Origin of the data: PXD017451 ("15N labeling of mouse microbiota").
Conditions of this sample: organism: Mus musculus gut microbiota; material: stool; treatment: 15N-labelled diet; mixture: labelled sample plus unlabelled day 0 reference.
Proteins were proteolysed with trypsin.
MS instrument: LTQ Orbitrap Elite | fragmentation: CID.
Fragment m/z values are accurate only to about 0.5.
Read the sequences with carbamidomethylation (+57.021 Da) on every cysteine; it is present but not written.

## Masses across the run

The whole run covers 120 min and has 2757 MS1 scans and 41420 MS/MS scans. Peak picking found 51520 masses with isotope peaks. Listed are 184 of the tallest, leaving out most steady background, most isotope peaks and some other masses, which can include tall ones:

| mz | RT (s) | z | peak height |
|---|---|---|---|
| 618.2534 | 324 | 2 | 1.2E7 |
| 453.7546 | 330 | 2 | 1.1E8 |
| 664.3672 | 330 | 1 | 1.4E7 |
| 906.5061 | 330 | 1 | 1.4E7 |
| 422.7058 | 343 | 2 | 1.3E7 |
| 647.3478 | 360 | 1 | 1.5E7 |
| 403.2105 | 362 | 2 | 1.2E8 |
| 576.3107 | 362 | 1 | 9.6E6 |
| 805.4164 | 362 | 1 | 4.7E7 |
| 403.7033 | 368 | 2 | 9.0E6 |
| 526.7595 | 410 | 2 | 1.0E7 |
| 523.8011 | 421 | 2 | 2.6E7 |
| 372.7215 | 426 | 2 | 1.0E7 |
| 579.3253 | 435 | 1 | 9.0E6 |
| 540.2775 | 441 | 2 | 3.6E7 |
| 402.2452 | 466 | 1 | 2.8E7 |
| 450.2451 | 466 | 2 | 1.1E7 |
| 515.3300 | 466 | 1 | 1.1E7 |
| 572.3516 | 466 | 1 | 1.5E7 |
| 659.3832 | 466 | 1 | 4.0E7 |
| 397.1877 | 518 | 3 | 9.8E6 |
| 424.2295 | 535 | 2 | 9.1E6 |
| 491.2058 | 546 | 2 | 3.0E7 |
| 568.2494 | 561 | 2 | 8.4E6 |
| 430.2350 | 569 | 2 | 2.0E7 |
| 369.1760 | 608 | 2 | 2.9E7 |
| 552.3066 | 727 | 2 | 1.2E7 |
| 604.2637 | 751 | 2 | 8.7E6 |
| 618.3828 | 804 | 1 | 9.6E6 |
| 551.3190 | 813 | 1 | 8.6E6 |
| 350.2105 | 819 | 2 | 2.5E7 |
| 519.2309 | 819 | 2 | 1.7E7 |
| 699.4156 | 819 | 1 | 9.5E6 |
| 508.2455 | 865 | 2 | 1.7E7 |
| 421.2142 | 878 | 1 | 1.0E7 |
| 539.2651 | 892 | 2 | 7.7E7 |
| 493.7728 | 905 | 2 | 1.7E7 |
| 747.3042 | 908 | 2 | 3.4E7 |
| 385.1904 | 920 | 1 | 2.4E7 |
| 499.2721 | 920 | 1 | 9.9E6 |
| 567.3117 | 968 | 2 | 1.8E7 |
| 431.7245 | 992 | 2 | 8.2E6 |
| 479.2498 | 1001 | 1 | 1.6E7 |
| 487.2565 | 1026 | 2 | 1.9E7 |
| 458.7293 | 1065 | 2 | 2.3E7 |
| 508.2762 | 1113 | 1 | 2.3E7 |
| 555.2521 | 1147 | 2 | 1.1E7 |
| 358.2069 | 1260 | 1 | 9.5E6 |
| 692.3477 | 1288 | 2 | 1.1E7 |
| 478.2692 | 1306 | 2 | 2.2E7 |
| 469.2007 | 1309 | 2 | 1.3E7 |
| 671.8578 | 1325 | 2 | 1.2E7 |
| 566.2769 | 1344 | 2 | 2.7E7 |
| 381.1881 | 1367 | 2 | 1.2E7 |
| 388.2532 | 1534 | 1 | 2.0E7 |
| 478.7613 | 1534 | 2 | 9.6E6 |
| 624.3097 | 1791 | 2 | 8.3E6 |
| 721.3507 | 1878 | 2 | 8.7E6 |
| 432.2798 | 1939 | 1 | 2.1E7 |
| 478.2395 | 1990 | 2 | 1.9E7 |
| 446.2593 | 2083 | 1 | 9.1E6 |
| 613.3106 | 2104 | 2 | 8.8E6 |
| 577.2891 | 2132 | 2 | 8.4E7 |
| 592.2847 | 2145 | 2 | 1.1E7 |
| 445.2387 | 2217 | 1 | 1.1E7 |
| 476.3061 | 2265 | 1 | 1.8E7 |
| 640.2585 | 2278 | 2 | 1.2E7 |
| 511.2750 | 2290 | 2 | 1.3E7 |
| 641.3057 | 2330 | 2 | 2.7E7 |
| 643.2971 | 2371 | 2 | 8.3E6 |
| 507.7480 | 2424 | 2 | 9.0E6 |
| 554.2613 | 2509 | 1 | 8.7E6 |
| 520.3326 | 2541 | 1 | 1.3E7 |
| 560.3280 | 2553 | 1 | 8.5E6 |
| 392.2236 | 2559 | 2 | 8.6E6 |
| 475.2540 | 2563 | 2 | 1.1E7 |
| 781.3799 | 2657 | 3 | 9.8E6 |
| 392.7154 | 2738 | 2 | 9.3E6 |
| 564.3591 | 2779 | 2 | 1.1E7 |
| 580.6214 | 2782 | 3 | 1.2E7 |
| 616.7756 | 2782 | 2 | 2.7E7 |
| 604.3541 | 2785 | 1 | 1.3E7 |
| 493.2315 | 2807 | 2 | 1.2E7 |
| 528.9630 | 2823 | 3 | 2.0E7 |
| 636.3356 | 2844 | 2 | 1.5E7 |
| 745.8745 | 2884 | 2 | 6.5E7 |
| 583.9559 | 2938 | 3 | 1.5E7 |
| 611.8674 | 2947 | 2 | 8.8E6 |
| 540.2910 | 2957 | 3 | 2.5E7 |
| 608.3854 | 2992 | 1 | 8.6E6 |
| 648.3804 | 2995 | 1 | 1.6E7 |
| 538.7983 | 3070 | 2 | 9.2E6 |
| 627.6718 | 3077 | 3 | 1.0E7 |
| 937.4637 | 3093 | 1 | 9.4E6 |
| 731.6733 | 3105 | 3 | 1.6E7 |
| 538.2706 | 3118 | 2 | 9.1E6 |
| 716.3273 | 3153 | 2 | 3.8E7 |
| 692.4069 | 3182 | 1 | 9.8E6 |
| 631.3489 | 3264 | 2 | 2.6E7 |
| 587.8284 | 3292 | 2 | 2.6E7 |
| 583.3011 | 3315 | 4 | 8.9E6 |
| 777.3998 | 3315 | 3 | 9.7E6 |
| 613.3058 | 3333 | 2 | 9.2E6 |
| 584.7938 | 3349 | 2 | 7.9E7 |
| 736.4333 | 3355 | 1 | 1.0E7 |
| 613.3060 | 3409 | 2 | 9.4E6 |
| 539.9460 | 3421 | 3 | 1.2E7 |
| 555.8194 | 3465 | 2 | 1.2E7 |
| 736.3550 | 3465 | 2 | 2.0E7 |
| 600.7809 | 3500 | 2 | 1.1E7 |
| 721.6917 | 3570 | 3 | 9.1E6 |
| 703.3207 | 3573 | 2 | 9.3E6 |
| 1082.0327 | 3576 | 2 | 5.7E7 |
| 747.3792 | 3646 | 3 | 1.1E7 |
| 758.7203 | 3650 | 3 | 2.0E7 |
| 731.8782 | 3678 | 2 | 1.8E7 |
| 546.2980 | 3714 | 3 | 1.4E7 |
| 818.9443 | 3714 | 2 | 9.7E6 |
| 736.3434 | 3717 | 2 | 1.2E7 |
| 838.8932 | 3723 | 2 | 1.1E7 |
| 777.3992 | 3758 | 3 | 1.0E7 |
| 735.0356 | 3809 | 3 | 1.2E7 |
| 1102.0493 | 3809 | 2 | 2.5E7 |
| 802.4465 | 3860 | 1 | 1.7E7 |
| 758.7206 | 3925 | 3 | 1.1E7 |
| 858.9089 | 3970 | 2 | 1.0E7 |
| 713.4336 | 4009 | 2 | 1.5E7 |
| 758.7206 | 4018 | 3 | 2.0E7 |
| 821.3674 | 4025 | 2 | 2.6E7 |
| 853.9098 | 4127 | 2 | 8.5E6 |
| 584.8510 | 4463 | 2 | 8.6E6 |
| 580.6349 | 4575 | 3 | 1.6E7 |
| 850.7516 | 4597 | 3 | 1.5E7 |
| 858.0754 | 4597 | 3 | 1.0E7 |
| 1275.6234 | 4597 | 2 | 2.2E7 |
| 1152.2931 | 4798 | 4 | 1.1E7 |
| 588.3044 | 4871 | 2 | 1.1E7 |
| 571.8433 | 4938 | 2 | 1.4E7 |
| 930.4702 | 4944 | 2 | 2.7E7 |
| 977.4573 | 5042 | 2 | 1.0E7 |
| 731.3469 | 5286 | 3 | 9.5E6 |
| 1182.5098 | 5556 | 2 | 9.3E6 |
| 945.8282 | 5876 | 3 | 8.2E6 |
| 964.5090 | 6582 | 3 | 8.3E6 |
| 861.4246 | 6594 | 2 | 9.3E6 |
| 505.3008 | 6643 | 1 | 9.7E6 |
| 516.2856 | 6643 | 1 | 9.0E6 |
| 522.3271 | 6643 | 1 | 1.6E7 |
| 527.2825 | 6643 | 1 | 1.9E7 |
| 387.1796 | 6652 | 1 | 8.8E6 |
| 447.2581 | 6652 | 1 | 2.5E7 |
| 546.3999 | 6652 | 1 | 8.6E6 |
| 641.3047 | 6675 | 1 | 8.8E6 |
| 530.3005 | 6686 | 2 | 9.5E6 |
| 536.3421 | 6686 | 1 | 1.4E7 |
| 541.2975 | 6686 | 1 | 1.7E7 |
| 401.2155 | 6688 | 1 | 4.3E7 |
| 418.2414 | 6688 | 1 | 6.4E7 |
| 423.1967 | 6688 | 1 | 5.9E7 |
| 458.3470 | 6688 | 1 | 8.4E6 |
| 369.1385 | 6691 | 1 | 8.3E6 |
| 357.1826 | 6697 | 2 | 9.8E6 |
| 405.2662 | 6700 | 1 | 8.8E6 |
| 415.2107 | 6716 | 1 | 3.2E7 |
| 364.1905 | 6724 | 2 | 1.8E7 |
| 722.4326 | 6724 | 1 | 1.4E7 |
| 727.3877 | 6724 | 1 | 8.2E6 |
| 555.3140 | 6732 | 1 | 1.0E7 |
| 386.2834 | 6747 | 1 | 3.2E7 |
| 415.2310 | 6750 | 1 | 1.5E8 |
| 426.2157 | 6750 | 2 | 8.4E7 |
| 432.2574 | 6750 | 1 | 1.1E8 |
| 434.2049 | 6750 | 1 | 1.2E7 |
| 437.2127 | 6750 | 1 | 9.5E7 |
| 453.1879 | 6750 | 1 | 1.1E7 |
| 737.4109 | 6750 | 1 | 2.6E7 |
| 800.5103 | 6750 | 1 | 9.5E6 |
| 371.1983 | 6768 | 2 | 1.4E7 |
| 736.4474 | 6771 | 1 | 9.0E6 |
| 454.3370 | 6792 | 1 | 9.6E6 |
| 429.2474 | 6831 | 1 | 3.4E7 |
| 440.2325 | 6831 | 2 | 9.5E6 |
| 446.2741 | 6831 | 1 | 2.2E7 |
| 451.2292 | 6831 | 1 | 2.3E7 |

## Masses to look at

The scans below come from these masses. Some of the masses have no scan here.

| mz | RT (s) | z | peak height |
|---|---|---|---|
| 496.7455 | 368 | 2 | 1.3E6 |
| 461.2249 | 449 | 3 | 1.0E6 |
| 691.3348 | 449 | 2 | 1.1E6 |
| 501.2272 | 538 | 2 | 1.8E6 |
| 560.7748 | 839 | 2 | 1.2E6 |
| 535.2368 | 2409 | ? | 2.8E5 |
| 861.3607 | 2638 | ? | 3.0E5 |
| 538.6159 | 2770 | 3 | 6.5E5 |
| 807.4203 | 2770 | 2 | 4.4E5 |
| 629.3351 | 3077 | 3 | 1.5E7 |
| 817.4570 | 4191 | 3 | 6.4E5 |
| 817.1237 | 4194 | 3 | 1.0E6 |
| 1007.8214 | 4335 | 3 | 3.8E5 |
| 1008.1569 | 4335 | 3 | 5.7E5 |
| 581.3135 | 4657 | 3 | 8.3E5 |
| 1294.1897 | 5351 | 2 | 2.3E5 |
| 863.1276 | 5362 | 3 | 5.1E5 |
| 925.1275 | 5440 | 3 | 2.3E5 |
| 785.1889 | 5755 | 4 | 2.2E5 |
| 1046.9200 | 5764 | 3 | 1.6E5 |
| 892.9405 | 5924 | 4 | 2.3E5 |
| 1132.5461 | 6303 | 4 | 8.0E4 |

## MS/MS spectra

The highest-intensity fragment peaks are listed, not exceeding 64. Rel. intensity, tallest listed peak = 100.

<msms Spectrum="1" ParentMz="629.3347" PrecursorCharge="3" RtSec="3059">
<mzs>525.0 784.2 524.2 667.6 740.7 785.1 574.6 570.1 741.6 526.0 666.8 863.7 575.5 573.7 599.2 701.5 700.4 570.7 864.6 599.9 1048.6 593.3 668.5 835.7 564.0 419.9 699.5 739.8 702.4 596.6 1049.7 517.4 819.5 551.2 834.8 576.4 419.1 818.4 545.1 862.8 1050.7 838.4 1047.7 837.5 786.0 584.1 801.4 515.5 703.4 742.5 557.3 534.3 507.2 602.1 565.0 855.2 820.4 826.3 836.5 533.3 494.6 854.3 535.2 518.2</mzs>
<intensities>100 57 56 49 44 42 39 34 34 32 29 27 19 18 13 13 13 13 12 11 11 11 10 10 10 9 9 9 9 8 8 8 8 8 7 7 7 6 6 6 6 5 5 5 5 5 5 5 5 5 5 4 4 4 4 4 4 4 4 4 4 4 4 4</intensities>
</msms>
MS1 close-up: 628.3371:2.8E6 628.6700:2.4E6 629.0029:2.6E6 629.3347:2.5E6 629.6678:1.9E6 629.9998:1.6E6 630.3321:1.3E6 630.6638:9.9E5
Match: KSEIIEHPSYVNELAR isolated at M+1, probability 98%
Explained peaks: {"y9++": 525.0, "b12++": 699.5, "b6+": 700.4, "y6+": 701.5, "b7-H2O+": 819.5, "b7-H2O+ 13C": 820.4, "y14++": 835.7, "b7+": 837.5, "y9+": 1048.6, "y9+ 13C": 1049.7}

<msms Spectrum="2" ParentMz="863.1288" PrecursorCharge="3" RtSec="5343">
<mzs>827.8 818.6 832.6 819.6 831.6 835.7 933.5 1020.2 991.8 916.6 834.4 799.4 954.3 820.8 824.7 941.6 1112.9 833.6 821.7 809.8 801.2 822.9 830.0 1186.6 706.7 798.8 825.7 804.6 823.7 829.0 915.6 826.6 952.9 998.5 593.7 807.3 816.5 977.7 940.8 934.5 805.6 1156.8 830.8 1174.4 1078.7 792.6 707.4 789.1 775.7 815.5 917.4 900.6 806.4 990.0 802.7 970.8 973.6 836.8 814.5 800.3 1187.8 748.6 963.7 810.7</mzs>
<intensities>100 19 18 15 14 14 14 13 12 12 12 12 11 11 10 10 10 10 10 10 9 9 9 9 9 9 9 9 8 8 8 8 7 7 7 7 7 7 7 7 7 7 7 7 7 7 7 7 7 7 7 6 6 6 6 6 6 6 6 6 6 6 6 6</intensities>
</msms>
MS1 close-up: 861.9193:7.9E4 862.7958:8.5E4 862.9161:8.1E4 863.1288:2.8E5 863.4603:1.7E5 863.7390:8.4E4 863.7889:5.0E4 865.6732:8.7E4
Match: YLNTLTNLGPSPEPNLTVLWSTR isolated at M+1, probability 25%; else YLN[Deamidated]TLTNLGPSPEPNLTVLWSTR, probability 5%; else YLNTLTNLGPSPEPN[Deamidated]LTVLWSTR, probability 5%
Explained peaks (best match): {"y15++": 827.8, "b8-H2O+": 915.6, "b8-NH3+": 916.6, "b8-NH3+ 13C": 917.4, "b8+": 933.5, "b8+ 13C": 934.5, "b18-H2O++": 954.3, "y18++": 991.8, "b20++": 1112.9, "y10+": 1186.6, "y10+ 13C": 1187.8}

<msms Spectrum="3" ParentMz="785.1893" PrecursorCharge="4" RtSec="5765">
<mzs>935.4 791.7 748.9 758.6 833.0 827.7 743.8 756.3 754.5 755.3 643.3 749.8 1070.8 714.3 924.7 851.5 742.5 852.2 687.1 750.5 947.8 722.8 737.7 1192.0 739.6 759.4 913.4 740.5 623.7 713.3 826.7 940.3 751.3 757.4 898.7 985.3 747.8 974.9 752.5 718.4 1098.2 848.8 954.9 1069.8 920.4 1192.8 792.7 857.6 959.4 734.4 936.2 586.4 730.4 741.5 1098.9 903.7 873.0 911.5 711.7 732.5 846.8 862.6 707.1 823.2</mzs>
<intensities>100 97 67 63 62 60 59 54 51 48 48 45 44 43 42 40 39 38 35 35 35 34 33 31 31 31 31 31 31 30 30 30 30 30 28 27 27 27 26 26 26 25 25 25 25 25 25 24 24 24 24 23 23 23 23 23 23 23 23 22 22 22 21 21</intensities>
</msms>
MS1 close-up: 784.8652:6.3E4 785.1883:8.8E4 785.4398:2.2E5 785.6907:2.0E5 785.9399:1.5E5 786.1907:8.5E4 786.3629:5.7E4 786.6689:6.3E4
Match: ELGVKPMATFVAGALAGVRPEVMGIGPVAATK, probability 75%
Explained peaks: {"y6+": 586.4, "y7+": 643.3, "y8+": 756.3, "y8+ 13C": 757.4, "y16++": 791.7, "b19++": 935.4, "y20++": 947.8, "y25++ or b24++": 1192.0}

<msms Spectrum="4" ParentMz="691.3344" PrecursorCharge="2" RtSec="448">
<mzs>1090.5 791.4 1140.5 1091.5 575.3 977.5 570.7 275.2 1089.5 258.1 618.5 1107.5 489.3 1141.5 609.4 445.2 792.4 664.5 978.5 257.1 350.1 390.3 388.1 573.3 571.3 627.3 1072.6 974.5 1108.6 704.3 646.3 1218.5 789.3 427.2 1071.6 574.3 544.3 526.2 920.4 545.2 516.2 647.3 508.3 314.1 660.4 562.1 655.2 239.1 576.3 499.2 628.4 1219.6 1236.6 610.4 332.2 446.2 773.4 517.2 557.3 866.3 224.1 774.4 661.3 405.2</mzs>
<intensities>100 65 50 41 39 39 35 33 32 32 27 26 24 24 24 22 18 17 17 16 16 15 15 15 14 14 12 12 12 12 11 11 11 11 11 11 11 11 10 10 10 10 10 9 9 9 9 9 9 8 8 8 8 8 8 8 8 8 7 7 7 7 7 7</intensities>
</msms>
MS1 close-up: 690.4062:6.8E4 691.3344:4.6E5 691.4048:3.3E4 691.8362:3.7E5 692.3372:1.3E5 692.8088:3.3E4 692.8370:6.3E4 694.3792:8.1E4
Match: QLYGESEGKDQK, probability 99%
Explained peaks: {"b2-H2O+": 224.1, "y2-H2O+": 257.1, "y2-NH3+": 258.1, "y2+": 275.2, "b3-NH3+": 388.1, "y3+": 390.3, "b3+": 405.2, "b4-NH3+": 445.2, "b4-NH3+ 13C": 446.2, "y9++": 489.3, "y5-H2O+": 557.3, "y10++": 570.7, "b5-H2O+": 573.3, "y5+": 575.3, "y5+ 13C": 576.3, "y11++": 627.3, "y6+": 704.3, "y7-H2O+": 773.4, "b7-H2O+": 789.3, "y7+": 791.4, "y7+ 13C": 792.4, "y8+": 920.4, "b9-H2O+": 974.5, "y9+": 977.5, "y9+ 13C": 978.5, "b10-H2O+": 1089.5, "b10-NH3+": 1090.5, "b10-NH3+ 13C": 1091.5, "b10+": 1107.5, "b10+ 13C": 1108.6, "y10+": 1140.5, "y10+ 13C": 1141.5, "b11-NH3+": 1218.5, "b11-NH3+ 13C": 1219.6, "y11-NH3+": 1236.6}

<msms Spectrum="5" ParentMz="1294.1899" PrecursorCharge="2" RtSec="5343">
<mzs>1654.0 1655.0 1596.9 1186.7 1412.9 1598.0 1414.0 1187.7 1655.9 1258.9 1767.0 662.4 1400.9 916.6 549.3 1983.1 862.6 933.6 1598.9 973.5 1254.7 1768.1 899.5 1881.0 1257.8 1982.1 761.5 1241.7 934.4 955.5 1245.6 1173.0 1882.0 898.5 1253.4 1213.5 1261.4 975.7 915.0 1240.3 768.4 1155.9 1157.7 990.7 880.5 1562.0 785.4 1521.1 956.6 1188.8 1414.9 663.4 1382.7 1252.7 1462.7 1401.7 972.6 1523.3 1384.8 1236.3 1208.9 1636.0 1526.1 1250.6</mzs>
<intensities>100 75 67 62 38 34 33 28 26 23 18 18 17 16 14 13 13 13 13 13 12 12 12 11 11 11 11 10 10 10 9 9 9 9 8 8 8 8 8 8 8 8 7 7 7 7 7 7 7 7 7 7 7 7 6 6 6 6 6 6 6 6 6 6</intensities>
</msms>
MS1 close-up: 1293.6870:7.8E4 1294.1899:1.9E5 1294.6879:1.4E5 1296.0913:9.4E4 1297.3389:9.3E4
Match: YLNTLTNLGPSPEPNLTVLWSTR isolated at M+1, probability 99%
Explained peaks: {"y4+": 549.3, "y5+": 662.4, "y5+ 13C": 663.4, "y6+": 761.5, "y7+": 862.6, "b8-NH3+": 916.6, "b8+": 933.6, "b8+ 13C": 934.4, "b9-H2O+": 972.6, "b9-NH3+": 973.5, "y8+": 975.7, "b9+": 990.7, "y21++": 1155.9, "b11-NH3+": 1157.7, "y10+": 1186.7, "y10+ 13C": 1187.7, "b12-NH3+": 1254.7, "b13-H2O+": 1382.7, "y12+": 1412.9, "y12+ 13C": 1414.0, "y14+": 1596.9, "y14+ 13C": 1598.0, "y15-H2O+": 1636.0, "y15+": 1654.0, "y15+ 13C": 1655.0, "y16+": 1767.0, "y16+ 13C": 1768.1, "y17+": 1881.0, "y17+ 13C": 1882.0, "y18+": 1982.1, "y18+ 13C": 1983.1}

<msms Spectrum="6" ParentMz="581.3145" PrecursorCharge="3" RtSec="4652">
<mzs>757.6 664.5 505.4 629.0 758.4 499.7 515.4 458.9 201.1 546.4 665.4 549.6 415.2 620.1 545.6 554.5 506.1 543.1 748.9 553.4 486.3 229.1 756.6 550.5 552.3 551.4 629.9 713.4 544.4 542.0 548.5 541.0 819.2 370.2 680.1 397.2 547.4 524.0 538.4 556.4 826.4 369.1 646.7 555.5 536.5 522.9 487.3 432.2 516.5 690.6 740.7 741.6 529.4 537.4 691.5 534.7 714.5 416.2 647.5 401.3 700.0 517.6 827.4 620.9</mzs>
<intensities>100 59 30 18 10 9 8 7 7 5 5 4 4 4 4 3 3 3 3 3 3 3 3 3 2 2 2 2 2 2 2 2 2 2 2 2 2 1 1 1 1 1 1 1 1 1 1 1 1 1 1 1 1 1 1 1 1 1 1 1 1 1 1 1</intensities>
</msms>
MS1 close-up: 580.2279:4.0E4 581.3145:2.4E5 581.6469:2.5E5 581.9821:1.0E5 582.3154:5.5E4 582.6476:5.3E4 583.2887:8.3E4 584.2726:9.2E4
Match: DLWAQVLDLQKQER, probability 98%
Explained peaks: {"a2+": 201.1, "b2+": 229.1, "y7++": 458.9, "b4+": 486.3, "y12-H2O+++ or y12-NH3+++": 499.7, "y12+++": 505.4, "y8++": 515.4, "y10++": 629.0, "y11++": 664.5, "y12++": 757.6}

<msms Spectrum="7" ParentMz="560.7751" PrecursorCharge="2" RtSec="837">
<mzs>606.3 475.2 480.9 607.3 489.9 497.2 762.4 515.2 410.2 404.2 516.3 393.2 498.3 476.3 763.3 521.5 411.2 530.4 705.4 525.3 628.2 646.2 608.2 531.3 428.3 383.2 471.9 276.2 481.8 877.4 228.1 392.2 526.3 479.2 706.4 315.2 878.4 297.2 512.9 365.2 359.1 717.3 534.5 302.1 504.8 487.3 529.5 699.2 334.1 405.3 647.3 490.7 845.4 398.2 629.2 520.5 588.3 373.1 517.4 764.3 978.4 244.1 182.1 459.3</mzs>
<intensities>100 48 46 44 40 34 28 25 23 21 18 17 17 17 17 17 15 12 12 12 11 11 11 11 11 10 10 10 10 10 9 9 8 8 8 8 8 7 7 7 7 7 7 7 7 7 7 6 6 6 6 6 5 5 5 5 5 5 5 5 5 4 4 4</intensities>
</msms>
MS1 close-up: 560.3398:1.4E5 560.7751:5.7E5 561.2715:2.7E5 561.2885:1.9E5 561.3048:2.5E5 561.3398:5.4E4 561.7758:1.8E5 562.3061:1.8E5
Match: AATDGVMAQTR, probability 99%
Explained peaks: {"b3+": 244.1, "y2+": 276.2, "b4+": 359.1, "b5-H2O+": 398.2, "y3+": 404.2, "y3+ 13C": 405.3, "y4+": 475.2, "y4+ 13C": 476.3, "y9-H2O++": 480.9, "a6+": 487.3, "y9++": 489.9, "b6-H2O+": 497.2, "b6+": 515.2, "y10++": 525.3, "y5-H2O+": 588.3, "y5+": 606.3, "y5+ 13C": 607.3, "b7-H2O+": 628.2, "b7+": 646.2, "b7+ 13C": 647.3, "b8-H2O+": 699.2, "y6+": 705.4, "b8+": 717.3, "y7+": 762.4, "y7+ 13C": 763.3, "b9+": 845.4, "y8+": 877.4, "y9+": 978.4}

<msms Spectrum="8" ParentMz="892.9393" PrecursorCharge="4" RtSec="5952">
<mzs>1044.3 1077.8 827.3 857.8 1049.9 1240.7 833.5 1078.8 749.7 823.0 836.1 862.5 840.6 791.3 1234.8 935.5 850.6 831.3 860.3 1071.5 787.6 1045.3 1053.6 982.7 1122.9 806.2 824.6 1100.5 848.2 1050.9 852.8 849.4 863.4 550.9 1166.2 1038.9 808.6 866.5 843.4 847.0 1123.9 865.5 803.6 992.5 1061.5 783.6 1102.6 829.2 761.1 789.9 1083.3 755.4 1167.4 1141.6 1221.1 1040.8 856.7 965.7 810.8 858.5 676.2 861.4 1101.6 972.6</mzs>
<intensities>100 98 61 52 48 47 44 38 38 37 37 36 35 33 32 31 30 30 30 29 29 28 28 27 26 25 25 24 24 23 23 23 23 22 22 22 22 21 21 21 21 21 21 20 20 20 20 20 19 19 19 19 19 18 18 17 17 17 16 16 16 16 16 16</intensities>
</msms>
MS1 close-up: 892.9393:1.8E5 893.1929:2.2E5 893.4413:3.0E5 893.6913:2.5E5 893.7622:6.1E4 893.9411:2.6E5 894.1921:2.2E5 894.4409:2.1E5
Match: YGTVWSDYVGGTQGDLEEIFLHPGESVIQVSGK isolated at M+1, probability 80%; else YGTVWSDYVGGTQGDLEEIFLHPGESVIQ[Deamidated]VSGK, probability 5%
Explained peaks (best match): {"y11++": 550.9, "y14++": 749.7, "b7-H2O+": 791.3, "y15++": 806.2, "y24+++": 833.5, "b16++": 850.6, "y17++": 935.5, "y29+++": 1049.9, "b9+": 1071.5, "y20++": 1077.8, "y21++": 1141.6, "b21++": 1166.2, "b22++": 1234.8}

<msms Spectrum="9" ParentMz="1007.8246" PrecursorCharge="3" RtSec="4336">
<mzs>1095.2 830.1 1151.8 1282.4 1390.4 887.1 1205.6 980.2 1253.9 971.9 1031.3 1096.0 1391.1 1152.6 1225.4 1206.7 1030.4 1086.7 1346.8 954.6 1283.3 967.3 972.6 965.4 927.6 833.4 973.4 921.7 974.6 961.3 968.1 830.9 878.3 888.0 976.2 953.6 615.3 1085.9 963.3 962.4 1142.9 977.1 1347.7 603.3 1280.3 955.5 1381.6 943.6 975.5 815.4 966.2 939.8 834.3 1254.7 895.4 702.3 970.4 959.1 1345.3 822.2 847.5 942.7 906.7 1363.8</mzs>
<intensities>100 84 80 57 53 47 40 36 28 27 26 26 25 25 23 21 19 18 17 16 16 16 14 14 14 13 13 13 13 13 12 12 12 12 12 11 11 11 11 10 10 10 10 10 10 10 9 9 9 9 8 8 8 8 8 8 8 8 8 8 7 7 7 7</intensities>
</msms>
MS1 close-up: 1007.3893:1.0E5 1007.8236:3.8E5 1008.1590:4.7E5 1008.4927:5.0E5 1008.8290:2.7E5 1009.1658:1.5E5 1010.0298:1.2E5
Match: IESEGGFIETWNPNNKPFQCAGVALSR, probability 99%
Explained peaks: {"b7-H2O+": 702.3, "b8-H2O+ or y8-H2O+": 815.4, "y15++": 830.1, "y8+ or b8+": 833.4, "y16++": 887.1, "y9-H2O+": 943.6, "y9+": 961.3, "y26+++": 970.4, "y17++": 980.2, "b18++": 1031.3, "y19++ or b19++": 1095.2, "y20++": 1151.8, "y11+": 1205.6, "y11+ 13C": 1206.7, "y21++": 1225.4, "y22++": 1253.9, "y23++": 1282.4, "y24++": 1346.8, "b12+": 1363.8, "y25++": 1390.4}

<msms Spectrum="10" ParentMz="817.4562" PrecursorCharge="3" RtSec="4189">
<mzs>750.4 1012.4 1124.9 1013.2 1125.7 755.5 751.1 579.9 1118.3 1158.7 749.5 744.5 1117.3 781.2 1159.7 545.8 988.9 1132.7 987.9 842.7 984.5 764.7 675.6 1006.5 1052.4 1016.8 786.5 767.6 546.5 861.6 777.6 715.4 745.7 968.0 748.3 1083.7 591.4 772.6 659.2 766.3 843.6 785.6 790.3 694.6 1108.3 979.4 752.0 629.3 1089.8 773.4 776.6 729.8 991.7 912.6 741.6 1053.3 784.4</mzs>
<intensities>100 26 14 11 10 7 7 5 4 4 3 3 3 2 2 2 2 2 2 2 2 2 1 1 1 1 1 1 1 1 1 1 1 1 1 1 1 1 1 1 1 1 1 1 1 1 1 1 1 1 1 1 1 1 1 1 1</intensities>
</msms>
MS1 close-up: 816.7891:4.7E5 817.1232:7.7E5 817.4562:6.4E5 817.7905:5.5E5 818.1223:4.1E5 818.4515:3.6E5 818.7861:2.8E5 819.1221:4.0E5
Match: AEPQPLEAIGGKVPVTINATFPAK isolated at M+2, probability 85%
Explained peaks: {"y11++": 579.9, "y15++ or y22+++": 750.4, "y20++": 1012.4, "y22++": 1124.9, "y11+": 1158.7, "y11+ 13C": 1159.7}

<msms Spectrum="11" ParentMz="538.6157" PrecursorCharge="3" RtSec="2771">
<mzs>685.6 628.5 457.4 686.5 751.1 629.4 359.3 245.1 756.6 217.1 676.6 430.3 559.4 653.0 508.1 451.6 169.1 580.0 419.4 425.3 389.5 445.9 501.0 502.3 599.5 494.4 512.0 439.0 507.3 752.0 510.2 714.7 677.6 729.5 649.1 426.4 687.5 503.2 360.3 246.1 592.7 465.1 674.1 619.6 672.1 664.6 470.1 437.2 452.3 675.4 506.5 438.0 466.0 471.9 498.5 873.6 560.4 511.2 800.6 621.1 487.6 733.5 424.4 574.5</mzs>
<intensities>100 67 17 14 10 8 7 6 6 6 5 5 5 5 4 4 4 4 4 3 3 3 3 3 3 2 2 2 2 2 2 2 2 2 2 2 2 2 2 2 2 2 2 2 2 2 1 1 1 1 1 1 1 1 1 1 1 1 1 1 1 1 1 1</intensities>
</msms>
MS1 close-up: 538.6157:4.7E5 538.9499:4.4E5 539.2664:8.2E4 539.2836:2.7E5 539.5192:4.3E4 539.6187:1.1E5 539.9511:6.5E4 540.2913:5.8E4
Match: IMNPDDKAGLEAALR, probability 99%
Explained peaks: {"a2+": 217.1, "b2+": 245.1, "y4+": 430.3, "y13+++": 457.4, "y5+": 559.4, "y5+ 13C": 560.4, "y11++": 580.0, "y12++ or b12++": 628.5, "y13++": 685.6, "y14++": 751.1}

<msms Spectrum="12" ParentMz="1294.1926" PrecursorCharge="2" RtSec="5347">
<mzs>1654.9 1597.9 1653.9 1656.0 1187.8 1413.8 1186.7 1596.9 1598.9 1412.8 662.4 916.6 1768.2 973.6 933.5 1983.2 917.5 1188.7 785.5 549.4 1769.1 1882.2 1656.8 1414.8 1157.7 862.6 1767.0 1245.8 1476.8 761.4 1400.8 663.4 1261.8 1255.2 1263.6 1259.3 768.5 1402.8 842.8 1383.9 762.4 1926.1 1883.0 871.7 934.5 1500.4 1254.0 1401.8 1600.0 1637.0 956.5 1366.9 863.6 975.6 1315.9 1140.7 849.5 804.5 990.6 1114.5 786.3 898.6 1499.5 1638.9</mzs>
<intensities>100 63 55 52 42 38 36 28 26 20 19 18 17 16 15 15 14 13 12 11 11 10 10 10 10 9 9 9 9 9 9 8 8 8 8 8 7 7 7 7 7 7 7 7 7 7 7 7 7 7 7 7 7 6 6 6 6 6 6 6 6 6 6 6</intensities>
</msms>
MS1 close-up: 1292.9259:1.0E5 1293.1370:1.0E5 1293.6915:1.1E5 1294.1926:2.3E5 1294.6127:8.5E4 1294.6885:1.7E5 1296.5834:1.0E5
Match: YLNTLTNLGPSPEPN[Deamidated]LTVLWSTR, probability 45%; else YLNTLTN[Deamidated]LGPSPEPNLTVLWSTR, probability 25%; else YLNTLTNLGPSPEPNLTVLWSTR isolated at M+1, probability 15%; else YLN[Deamidated]TLTNLGPSPEPNLTVLWSTR, probability 5%
Explained peaks (best match): {"y4+": 549.4, "y5+": 662.4, "y5+ 13C": 663.4, "y6+": 761.4, "y7+": 862.6, "y7+ 13C": 863.6, "b8-NH3+": 916.6, "b8+": 933.5, "b8+ 13C": 934.5, "b9-NH3+": 973.6, "y8+": 975.6, "b9+": 990.6, "b11-NH3+": 1157.7, "y10+": 1187.8, "y10+ 13C": 1188.7, "b13-NH3+": 1383.9, "b13+": 1400.8, "b13+ 13C": 1401.8, "y12+": 1413.8, "y12+ 13C": 1414.8, "y14+": 1597.9, "y14+ 13C": 1598.9, "y15-H2O+": 1637.0, "y15+": 1654.9, "y15+ 13C": 1656.0, "y16+": 1768.2, "y16+ 13C": 1769.1, "y17+": 1882.2, "b18+": 1926.1, "y18+": 1983.2}

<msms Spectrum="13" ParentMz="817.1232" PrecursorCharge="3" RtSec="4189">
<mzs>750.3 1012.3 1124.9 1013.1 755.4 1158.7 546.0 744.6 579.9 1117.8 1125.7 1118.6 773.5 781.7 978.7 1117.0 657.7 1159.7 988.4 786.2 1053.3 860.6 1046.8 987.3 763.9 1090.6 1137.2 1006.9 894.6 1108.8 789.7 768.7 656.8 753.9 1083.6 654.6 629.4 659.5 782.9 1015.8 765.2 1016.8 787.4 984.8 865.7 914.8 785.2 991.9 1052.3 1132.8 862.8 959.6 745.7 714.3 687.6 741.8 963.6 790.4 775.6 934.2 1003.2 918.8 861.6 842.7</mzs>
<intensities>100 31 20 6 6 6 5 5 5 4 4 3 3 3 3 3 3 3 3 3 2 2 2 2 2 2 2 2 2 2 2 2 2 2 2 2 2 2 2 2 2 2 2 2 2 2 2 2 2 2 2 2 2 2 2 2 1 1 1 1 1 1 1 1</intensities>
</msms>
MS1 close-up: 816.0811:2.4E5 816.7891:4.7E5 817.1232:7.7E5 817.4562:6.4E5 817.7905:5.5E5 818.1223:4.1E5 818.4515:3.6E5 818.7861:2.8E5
Match: AEPQPLEAIGGKVPVTINATFPAK isolated at M+1, probability 90%
Explained peaks: {"y11++": 579.9, "y15++ or y22+++": 750.3, "b10-H2O+": 988.4, "y20++": 1012.3, "y22++": 1124.9, "y11+": 1158.7, "y11+ 13C": 1159.7}

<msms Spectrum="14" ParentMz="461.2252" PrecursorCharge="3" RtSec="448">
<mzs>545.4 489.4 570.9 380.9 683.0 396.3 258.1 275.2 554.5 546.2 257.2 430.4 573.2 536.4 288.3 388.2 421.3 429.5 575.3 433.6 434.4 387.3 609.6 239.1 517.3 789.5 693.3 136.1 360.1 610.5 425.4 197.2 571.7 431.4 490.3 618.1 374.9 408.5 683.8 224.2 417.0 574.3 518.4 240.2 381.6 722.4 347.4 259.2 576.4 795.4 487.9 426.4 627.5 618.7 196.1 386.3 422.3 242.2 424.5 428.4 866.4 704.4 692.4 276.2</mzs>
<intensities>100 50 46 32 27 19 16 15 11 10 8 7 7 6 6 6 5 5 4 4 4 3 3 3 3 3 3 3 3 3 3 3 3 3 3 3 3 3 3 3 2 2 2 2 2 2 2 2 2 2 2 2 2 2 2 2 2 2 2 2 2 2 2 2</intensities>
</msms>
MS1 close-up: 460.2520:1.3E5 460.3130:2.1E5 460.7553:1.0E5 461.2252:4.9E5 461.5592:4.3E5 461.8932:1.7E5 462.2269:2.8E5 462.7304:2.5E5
Same neutral mass as scan 4, at another charge and at about the same time. Recurring here: scan 4's y2+, y5+, y6+, y9++ and y10++.
Match: QLYGESEGKDQK, probability 99%
Explained peaks: {"imm(Y)": 136.1, "b2-H2O+": 224.2, "y2-H2O+": 257.2, "y2-NH3+": 258.1, "y2+": 275.2, "y10+++": 380.9, "y7++": 396.3, "y9++": 489.4, "b10-H2O++": 545.4, "b10++": 554.5, "y10++": 570.9, "b5-H2O+": 573.2, "y5+": 575.3, "y5+ 13C": 576.4, "y6+": 704.4}

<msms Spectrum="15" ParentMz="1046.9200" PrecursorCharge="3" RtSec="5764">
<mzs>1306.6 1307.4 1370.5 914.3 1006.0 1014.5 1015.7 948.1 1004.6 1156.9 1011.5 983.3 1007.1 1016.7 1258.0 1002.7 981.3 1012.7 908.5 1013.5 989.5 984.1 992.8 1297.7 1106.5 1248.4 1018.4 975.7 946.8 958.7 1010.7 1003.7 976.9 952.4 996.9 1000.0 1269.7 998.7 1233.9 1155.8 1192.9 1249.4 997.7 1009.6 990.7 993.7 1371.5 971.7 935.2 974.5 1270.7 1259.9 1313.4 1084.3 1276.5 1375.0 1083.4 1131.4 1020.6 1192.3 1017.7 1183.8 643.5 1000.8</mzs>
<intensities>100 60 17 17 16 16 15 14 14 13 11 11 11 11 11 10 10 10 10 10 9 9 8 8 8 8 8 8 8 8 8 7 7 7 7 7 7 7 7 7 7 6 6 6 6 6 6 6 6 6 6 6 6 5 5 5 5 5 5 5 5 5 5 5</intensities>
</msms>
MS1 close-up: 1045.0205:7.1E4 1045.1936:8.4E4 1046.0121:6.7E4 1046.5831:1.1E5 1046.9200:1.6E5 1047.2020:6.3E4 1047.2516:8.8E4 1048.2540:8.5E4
Match: ELGVKPMATFVAGALAGVRPEVMGIGPVAATK isolated at M+1, probability 85%
Explained peaks: {"y7+": 643.5, "y21++": 983.3, "y23++": 1106.5, "y24++": 1156.9, "y26++": 1258.0, "y13+": 1269.7, "y13+ 13C": 1270.7, "y27++": 1306.6, "y28++": 1370.5, "b28++": 1375.0}

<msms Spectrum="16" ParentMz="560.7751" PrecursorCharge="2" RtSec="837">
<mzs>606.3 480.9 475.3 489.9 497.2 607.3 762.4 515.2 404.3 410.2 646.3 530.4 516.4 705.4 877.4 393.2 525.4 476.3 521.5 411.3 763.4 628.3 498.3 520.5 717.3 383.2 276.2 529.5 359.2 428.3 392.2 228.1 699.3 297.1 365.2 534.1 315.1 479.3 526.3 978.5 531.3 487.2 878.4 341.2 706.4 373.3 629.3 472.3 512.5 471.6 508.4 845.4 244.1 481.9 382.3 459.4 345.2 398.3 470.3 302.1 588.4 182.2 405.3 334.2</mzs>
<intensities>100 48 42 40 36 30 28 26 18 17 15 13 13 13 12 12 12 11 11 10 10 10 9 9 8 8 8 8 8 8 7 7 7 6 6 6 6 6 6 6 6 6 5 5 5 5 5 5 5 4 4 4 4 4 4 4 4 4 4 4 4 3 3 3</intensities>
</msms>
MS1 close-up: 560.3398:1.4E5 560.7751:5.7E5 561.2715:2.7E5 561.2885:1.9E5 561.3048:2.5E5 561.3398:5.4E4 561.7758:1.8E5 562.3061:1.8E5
The same precursor as scan 7 and at about the same time. Shared peaks include that scan's y4+, y5+, y6+, y7+, y8+, y9+, y9++ and y10++.
Match: AATDGVMAQTR, probability 99%
Explained peaks: {"b3+": 244.1, "y2+": 276.2, "b4-H2O+": 341.2, "b4+": 359.2, "b5-H2O+": 398.3, "y3+": 404.3, "y3+ 13C": 405.3, "y4+": 475.3, "y4+ 13C": 476.3, "y9-H2O++": 480.9, "a6+": 487.2, "y9++": 489.9, "b6-H2O+": 497.2, "b6-H2O+ 13C": 498.3, "b6+": 515.2, "y10++": 525.4, "y5-H2O+": 588.4, "y5+": 606.3, "y5+ 13C": 607.3, "b7-H2O+": 628.3, "b7-H2O+ 13C": 629.3, "b7+": 646.3, "b8-H2O+": 699.3, "y6+": 705.4, "y6+ 13C": 706.4, "b8+": 717.3, "y7+": 762.4, "y7+ 13C": 763.4, "b9+": 845.4, "y8+": 877.4, "y8+ 13C": 878.4, "y9+": 978.5}

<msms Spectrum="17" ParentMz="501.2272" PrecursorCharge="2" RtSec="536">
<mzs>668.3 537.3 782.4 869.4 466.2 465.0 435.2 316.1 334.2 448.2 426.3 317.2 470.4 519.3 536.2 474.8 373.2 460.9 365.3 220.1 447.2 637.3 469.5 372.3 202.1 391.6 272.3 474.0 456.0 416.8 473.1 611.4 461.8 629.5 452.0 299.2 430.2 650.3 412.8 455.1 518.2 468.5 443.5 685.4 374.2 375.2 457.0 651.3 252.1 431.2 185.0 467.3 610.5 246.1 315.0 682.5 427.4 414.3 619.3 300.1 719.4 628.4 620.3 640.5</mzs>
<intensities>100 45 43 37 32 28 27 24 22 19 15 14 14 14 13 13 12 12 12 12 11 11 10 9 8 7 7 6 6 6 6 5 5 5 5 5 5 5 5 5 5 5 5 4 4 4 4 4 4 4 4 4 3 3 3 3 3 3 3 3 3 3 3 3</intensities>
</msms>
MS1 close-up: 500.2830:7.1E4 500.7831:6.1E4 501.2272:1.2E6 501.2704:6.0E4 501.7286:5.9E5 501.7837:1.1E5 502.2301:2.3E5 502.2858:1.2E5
Match: HNLTAMNSN, probability 99%
Explained peaks: {"y2-H2O+": 202.1, "y2+": 220.1, "b2+": 252.1, "y3-H2O+": 316.1, "y3+": 334.2, "b3+": 365.3, "b8++": 435.2, "y4-H2O+": 447.2, "b4-H2O+": 448.2, "y4+": 465.0, "b4+": 466.2, "b4+ 13C": 467.3, "y5-H2O+": 518.2, "b5-H2O+": 519.3, "y5+": 536.2, "b5+": 537.3, "y6-H2O+": 619.3, "y6+": 637.3, "b6-H2O+": 650.3, "b6+": 668.3, "b7+": 782.4, "b8+": 869.4}

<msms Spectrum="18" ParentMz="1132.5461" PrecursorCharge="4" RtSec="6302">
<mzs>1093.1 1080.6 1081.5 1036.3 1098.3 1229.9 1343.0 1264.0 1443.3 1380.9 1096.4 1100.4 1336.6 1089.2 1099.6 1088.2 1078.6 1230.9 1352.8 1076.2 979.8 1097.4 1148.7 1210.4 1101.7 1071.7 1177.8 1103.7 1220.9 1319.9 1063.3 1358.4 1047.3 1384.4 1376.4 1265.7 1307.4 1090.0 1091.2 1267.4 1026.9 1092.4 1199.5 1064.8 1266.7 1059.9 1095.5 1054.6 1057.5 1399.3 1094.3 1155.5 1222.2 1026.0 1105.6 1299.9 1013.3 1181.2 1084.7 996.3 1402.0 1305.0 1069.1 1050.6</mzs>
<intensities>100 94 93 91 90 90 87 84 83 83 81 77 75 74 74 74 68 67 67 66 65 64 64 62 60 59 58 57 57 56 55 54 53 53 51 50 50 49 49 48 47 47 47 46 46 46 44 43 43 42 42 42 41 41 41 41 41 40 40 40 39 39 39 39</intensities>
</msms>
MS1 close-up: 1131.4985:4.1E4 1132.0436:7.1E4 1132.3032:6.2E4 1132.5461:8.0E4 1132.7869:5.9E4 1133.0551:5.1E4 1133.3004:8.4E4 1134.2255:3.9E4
Match: NIPSARISCPKGSQAYGSYCYALFQIPQTWFDAELACQK isolated at M+1, probability 35%
Explained peaks: {"b20++": 1099.6, "b21++": 1181.2, "y10+": 1267.4}

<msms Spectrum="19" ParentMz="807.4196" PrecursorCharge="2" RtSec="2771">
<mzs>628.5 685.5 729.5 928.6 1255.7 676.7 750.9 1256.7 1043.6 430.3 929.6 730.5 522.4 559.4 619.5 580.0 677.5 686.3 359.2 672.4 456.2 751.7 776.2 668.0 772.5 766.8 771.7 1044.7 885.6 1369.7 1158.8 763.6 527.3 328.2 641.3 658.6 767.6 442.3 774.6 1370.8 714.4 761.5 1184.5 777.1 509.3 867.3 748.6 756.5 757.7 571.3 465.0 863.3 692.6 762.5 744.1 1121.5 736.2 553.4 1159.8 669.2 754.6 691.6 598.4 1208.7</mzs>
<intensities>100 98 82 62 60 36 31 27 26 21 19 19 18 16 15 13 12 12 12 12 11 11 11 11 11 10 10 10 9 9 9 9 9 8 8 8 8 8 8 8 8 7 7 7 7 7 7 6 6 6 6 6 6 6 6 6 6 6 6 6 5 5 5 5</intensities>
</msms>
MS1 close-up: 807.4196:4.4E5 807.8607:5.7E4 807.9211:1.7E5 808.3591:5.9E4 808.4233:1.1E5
Same neutral mass as scan 11, in a different charge state and at about the same time. Shared peaks include scan 11's y4+, y5+, y11++, y13++ and y14++.
Match: IMNPDDKAGLEAALR, probability 99%
Explained peaks: {"b3+ or y3+": 359.2, "y4+": 430.3, "b4+": 456.2, "y9++": 465.0, "y10++": 522.4, "b5-H2O+": 553.4, "y5+": 559.4, "b5+": 571.3, "y11++": 580.0, "y12-H2O++ or b12-H2O++": 619.5, "y12++ or b12++": 628.5, "y6+": 672.4, "y13++": 685.5, "b6+": 686.3, "y7+": 729.5, "y7+ 13C": 730.5, "y14++": 750.9, "b8-H2O+": 867.3, "b8+": 885.6, "y9+": 928.6, "y9+ 13C": 929.6, "y10+": 1043.6, "y10+ 13C": 1044.7, "y11+": 1158.8, "y11+ 13C": 1159.8, "b11+": 1184.5, "y12+": 1255.7, "y12+ 13C": 1256.7, "y13+": 1369.7, "y13+ 13C": 1370.8}

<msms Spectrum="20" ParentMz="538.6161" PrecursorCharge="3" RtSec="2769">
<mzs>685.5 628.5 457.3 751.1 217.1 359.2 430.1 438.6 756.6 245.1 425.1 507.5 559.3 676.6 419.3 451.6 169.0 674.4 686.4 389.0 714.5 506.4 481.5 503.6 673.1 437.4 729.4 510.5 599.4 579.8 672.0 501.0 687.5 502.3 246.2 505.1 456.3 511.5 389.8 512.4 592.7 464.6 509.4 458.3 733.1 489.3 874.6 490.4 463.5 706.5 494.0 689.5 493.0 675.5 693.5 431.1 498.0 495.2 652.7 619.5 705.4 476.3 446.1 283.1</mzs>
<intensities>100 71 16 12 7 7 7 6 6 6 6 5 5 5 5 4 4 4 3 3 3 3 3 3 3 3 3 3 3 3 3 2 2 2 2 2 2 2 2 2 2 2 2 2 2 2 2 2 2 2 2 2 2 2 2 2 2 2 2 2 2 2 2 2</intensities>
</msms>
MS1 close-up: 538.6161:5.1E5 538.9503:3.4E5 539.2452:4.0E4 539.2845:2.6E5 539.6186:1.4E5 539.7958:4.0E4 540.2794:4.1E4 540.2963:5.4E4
The same precursor as scan 11 and at about the same time. Recurring here: that scan's b2+, y5+, y11++, y13++, y13+++ and y14++.
Match: IMNPDDKAGLEAALR, probability 99%
Explained peaks: {"a2+": 217.1, "b2+": 245.1, "y13+++": 457.3, "y5+": 559.3, "y11++": 579.8, "y12++ or b12++": 628.5, "y13++": 685.5, "y7+": 729.4, "y14++": 751.1}

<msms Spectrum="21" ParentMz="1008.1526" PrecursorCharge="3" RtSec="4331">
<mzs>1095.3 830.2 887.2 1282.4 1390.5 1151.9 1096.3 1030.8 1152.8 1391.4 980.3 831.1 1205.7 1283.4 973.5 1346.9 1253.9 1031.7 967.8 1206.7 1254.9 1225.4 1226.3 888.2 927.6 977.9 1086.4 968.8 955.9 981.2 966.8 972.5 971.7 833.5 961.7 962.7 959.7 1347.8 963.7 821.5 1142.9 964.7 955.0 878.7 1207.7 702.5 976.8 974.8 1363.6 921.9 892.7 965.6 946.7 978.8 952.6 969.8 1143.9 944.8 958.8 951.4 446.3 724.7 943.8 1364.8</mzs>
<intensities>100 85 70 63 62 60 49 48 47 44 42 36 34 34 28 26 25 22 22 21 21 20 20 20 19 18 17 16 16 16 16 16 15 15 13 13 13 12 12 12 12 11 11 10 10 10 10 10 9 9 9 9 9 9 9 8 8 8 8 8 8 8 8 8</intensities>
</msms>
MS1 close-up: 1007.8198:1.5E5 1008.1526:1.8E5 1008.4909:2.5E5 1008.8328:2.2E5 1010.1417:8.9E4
Match: IESEGGFIETWNPNN[Deamidated]KPFQCAGVALSR, probability 35%; else IESEGGFIETWNPN[Deamidated]NKPFQCAGVALSR, probability 30%; else IESEGGFIETWN[Deamidated]PNNKPFQCAGVALSR, probability 20%; else IESEGGFIETWNPNNKPFQ[Deamidated]CAGVALSR, probability 5%
Explained peaks (best match): {"y4+": 446.3, "y15++": 830.2, "y8+ or b8+": 833.5, "y16++": 887.2, "y25+++": 927.6, "y17++": 980.3, "y18++": 1030.8, "y19++ or b19++": 1095.3, "y20++": 1151.9, "y11+": 1205.7, "y11+ 13C": 1206.7, "y23++": 1282.4, "b12+": 1363.6, "b12+ 13C": 1364.8, "y25++": 1390.5}

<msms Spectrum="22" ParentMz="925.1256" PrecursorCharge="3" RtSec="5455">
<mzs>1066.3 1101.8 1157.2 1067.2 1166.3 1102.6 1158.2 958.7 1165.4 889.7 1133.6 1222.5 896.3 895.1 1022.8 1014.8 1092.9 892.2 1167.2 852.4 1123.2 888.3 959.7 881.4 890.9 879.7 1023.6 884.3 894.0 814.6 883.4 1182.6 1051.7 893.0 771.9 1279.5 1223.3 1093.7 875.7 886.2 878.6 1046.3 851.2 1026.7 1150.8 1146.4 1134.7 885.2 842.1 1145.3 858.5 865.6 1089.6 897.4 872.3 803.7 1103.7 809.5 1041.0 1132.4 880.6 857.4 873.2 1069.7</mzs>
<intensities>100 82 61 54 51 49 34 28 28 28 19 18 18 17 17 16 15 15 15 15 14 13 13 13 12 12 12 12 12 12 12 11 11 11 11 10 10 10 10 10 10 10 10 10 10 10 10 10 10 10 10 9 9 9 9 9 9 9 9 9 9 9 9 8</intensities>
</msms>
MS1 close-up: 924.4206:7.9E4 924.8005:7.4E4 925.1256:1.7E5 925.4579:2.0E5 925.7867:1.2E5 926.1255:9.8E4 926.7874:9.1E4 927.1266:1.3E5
Match: SELIQASQDPAVTHLMGLFEPTEMK isolated at M+1, probability 80%
Explained peaks: {"y15++ or b16-H2O++": 852.4, "b8+": 857.4, "y7+": 881.4, "y17++": 958.7, "y18++": 1022.8, "y19++": 1066.3, "y20++": 1101.8, "y10+": 1182.6}

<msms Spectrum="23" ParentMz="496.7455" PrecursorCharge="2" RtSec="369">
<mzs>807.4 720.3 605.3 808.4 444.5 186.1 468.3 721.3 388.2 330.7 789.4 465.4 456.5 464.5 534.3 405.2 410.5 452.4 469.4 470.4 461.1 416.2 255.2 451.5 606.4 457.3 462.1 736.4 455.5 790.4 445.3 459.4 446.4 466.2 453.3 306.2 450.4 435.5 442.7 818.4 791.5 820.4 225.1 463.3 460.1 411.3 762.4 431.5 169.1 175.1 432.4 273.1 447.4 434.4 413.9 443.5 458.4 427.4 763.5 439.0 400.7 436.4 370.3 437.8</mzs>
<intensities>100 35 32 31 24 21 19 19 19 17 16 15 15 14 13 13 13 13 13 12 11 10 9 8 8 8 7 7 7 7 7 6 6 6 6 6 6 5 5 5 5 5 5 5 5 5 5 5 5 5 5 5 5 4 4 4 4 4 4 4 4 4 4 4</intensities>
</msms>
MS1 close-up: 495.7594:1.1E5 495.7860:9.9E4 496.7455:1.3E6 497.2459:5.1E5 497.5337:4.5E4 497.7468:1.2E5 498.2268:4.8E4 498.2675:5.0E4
Match: GKSDAEVMR, probability 99%
Explained peaks: {"b2-NH3+": 169.1, "y1+": 175.1, "b2+": 186.1, "b3-H2O+": 255.2, "b3+": 273.1, "y2+": 306.2, "b4+": 388.2, "y3+": 405.2, "y8++": 468.3, "y4+": 534.3, "y5+": 605.3, "y5+ 13C": 606.4, "y6+": 720.3, "y6+ 13C": 721.3, "y7-H2O+": 789.4, "y7+": 807.4, "y7+ 13C": 808.4, "b8+": 818.4}

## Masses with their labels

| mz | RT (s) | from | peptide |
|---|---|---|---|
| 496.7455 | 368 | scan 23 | GKSDAEVMR |
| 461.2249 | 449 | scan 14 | QLYGESEGKDQK |
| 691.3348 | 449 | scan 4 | QLYGESEGKDQK |
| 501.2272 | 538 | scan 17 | HNLTAMNSN |
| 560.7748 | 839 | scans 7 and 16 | AATDGVMAQTR |
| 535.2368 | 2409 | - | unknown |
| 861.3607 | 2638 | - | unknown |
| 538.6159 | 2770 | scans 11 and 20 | IMNPDDKAGLEAALR |
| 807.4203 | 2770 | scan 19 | IMNPDDKAGLEAALR |
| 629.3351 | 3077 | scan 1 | KSEIIEHPSYVNELAR isolated at M+1 |
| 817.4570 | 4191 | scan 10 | AEPQPLEAIGGKVPVTINATFPAK isolated at M+2 |
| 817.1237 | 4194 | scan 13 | AEPQPLEAIGGKVPVTINATFPAK isolated at M+1 |
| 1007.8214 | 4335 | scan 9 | IESEGGFIETWNPNNKPFQCAGVALSR |
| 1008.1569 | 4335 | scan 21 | IESEGGFIETWNPNN[Deamidated]KPFQCAGVALSR (site uncertain) |
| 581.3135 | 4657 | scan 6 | DLWAQVLDLQKQER |
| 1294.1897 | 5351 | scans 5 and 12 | YLNTLTNLGPSPEPNLTVLWSTR isolated at M+1 |
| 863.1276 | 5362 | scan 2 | YLNTLTNLGPSPEPNLTVLWSTR isolated at M+1 (only a guess) |
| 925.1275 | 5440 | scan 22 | SELIQASQDPAVTHLMGLFEPTEMK isolated at M+1 (uncertain) |
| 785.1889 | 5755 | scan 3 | ELGVKPMATFVAGALAGVRPEVMGIGPVAATK (uncertain) |
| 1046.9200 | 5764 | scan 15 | ELGVKPMATFVAGALAGVRPEVMGIGPVAATK isolated at M+1 |
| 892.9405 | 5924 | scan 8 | YGTVWSDYVGGTQGDLEEIFLHPGESVIQVSGK isolated at M+1 (uncertain) |
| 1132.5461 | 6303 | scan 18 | NIPSARISCPKGSQAYGSYCYALFQIPQTWFDAELACQK isolated at M+1 (only a guess) |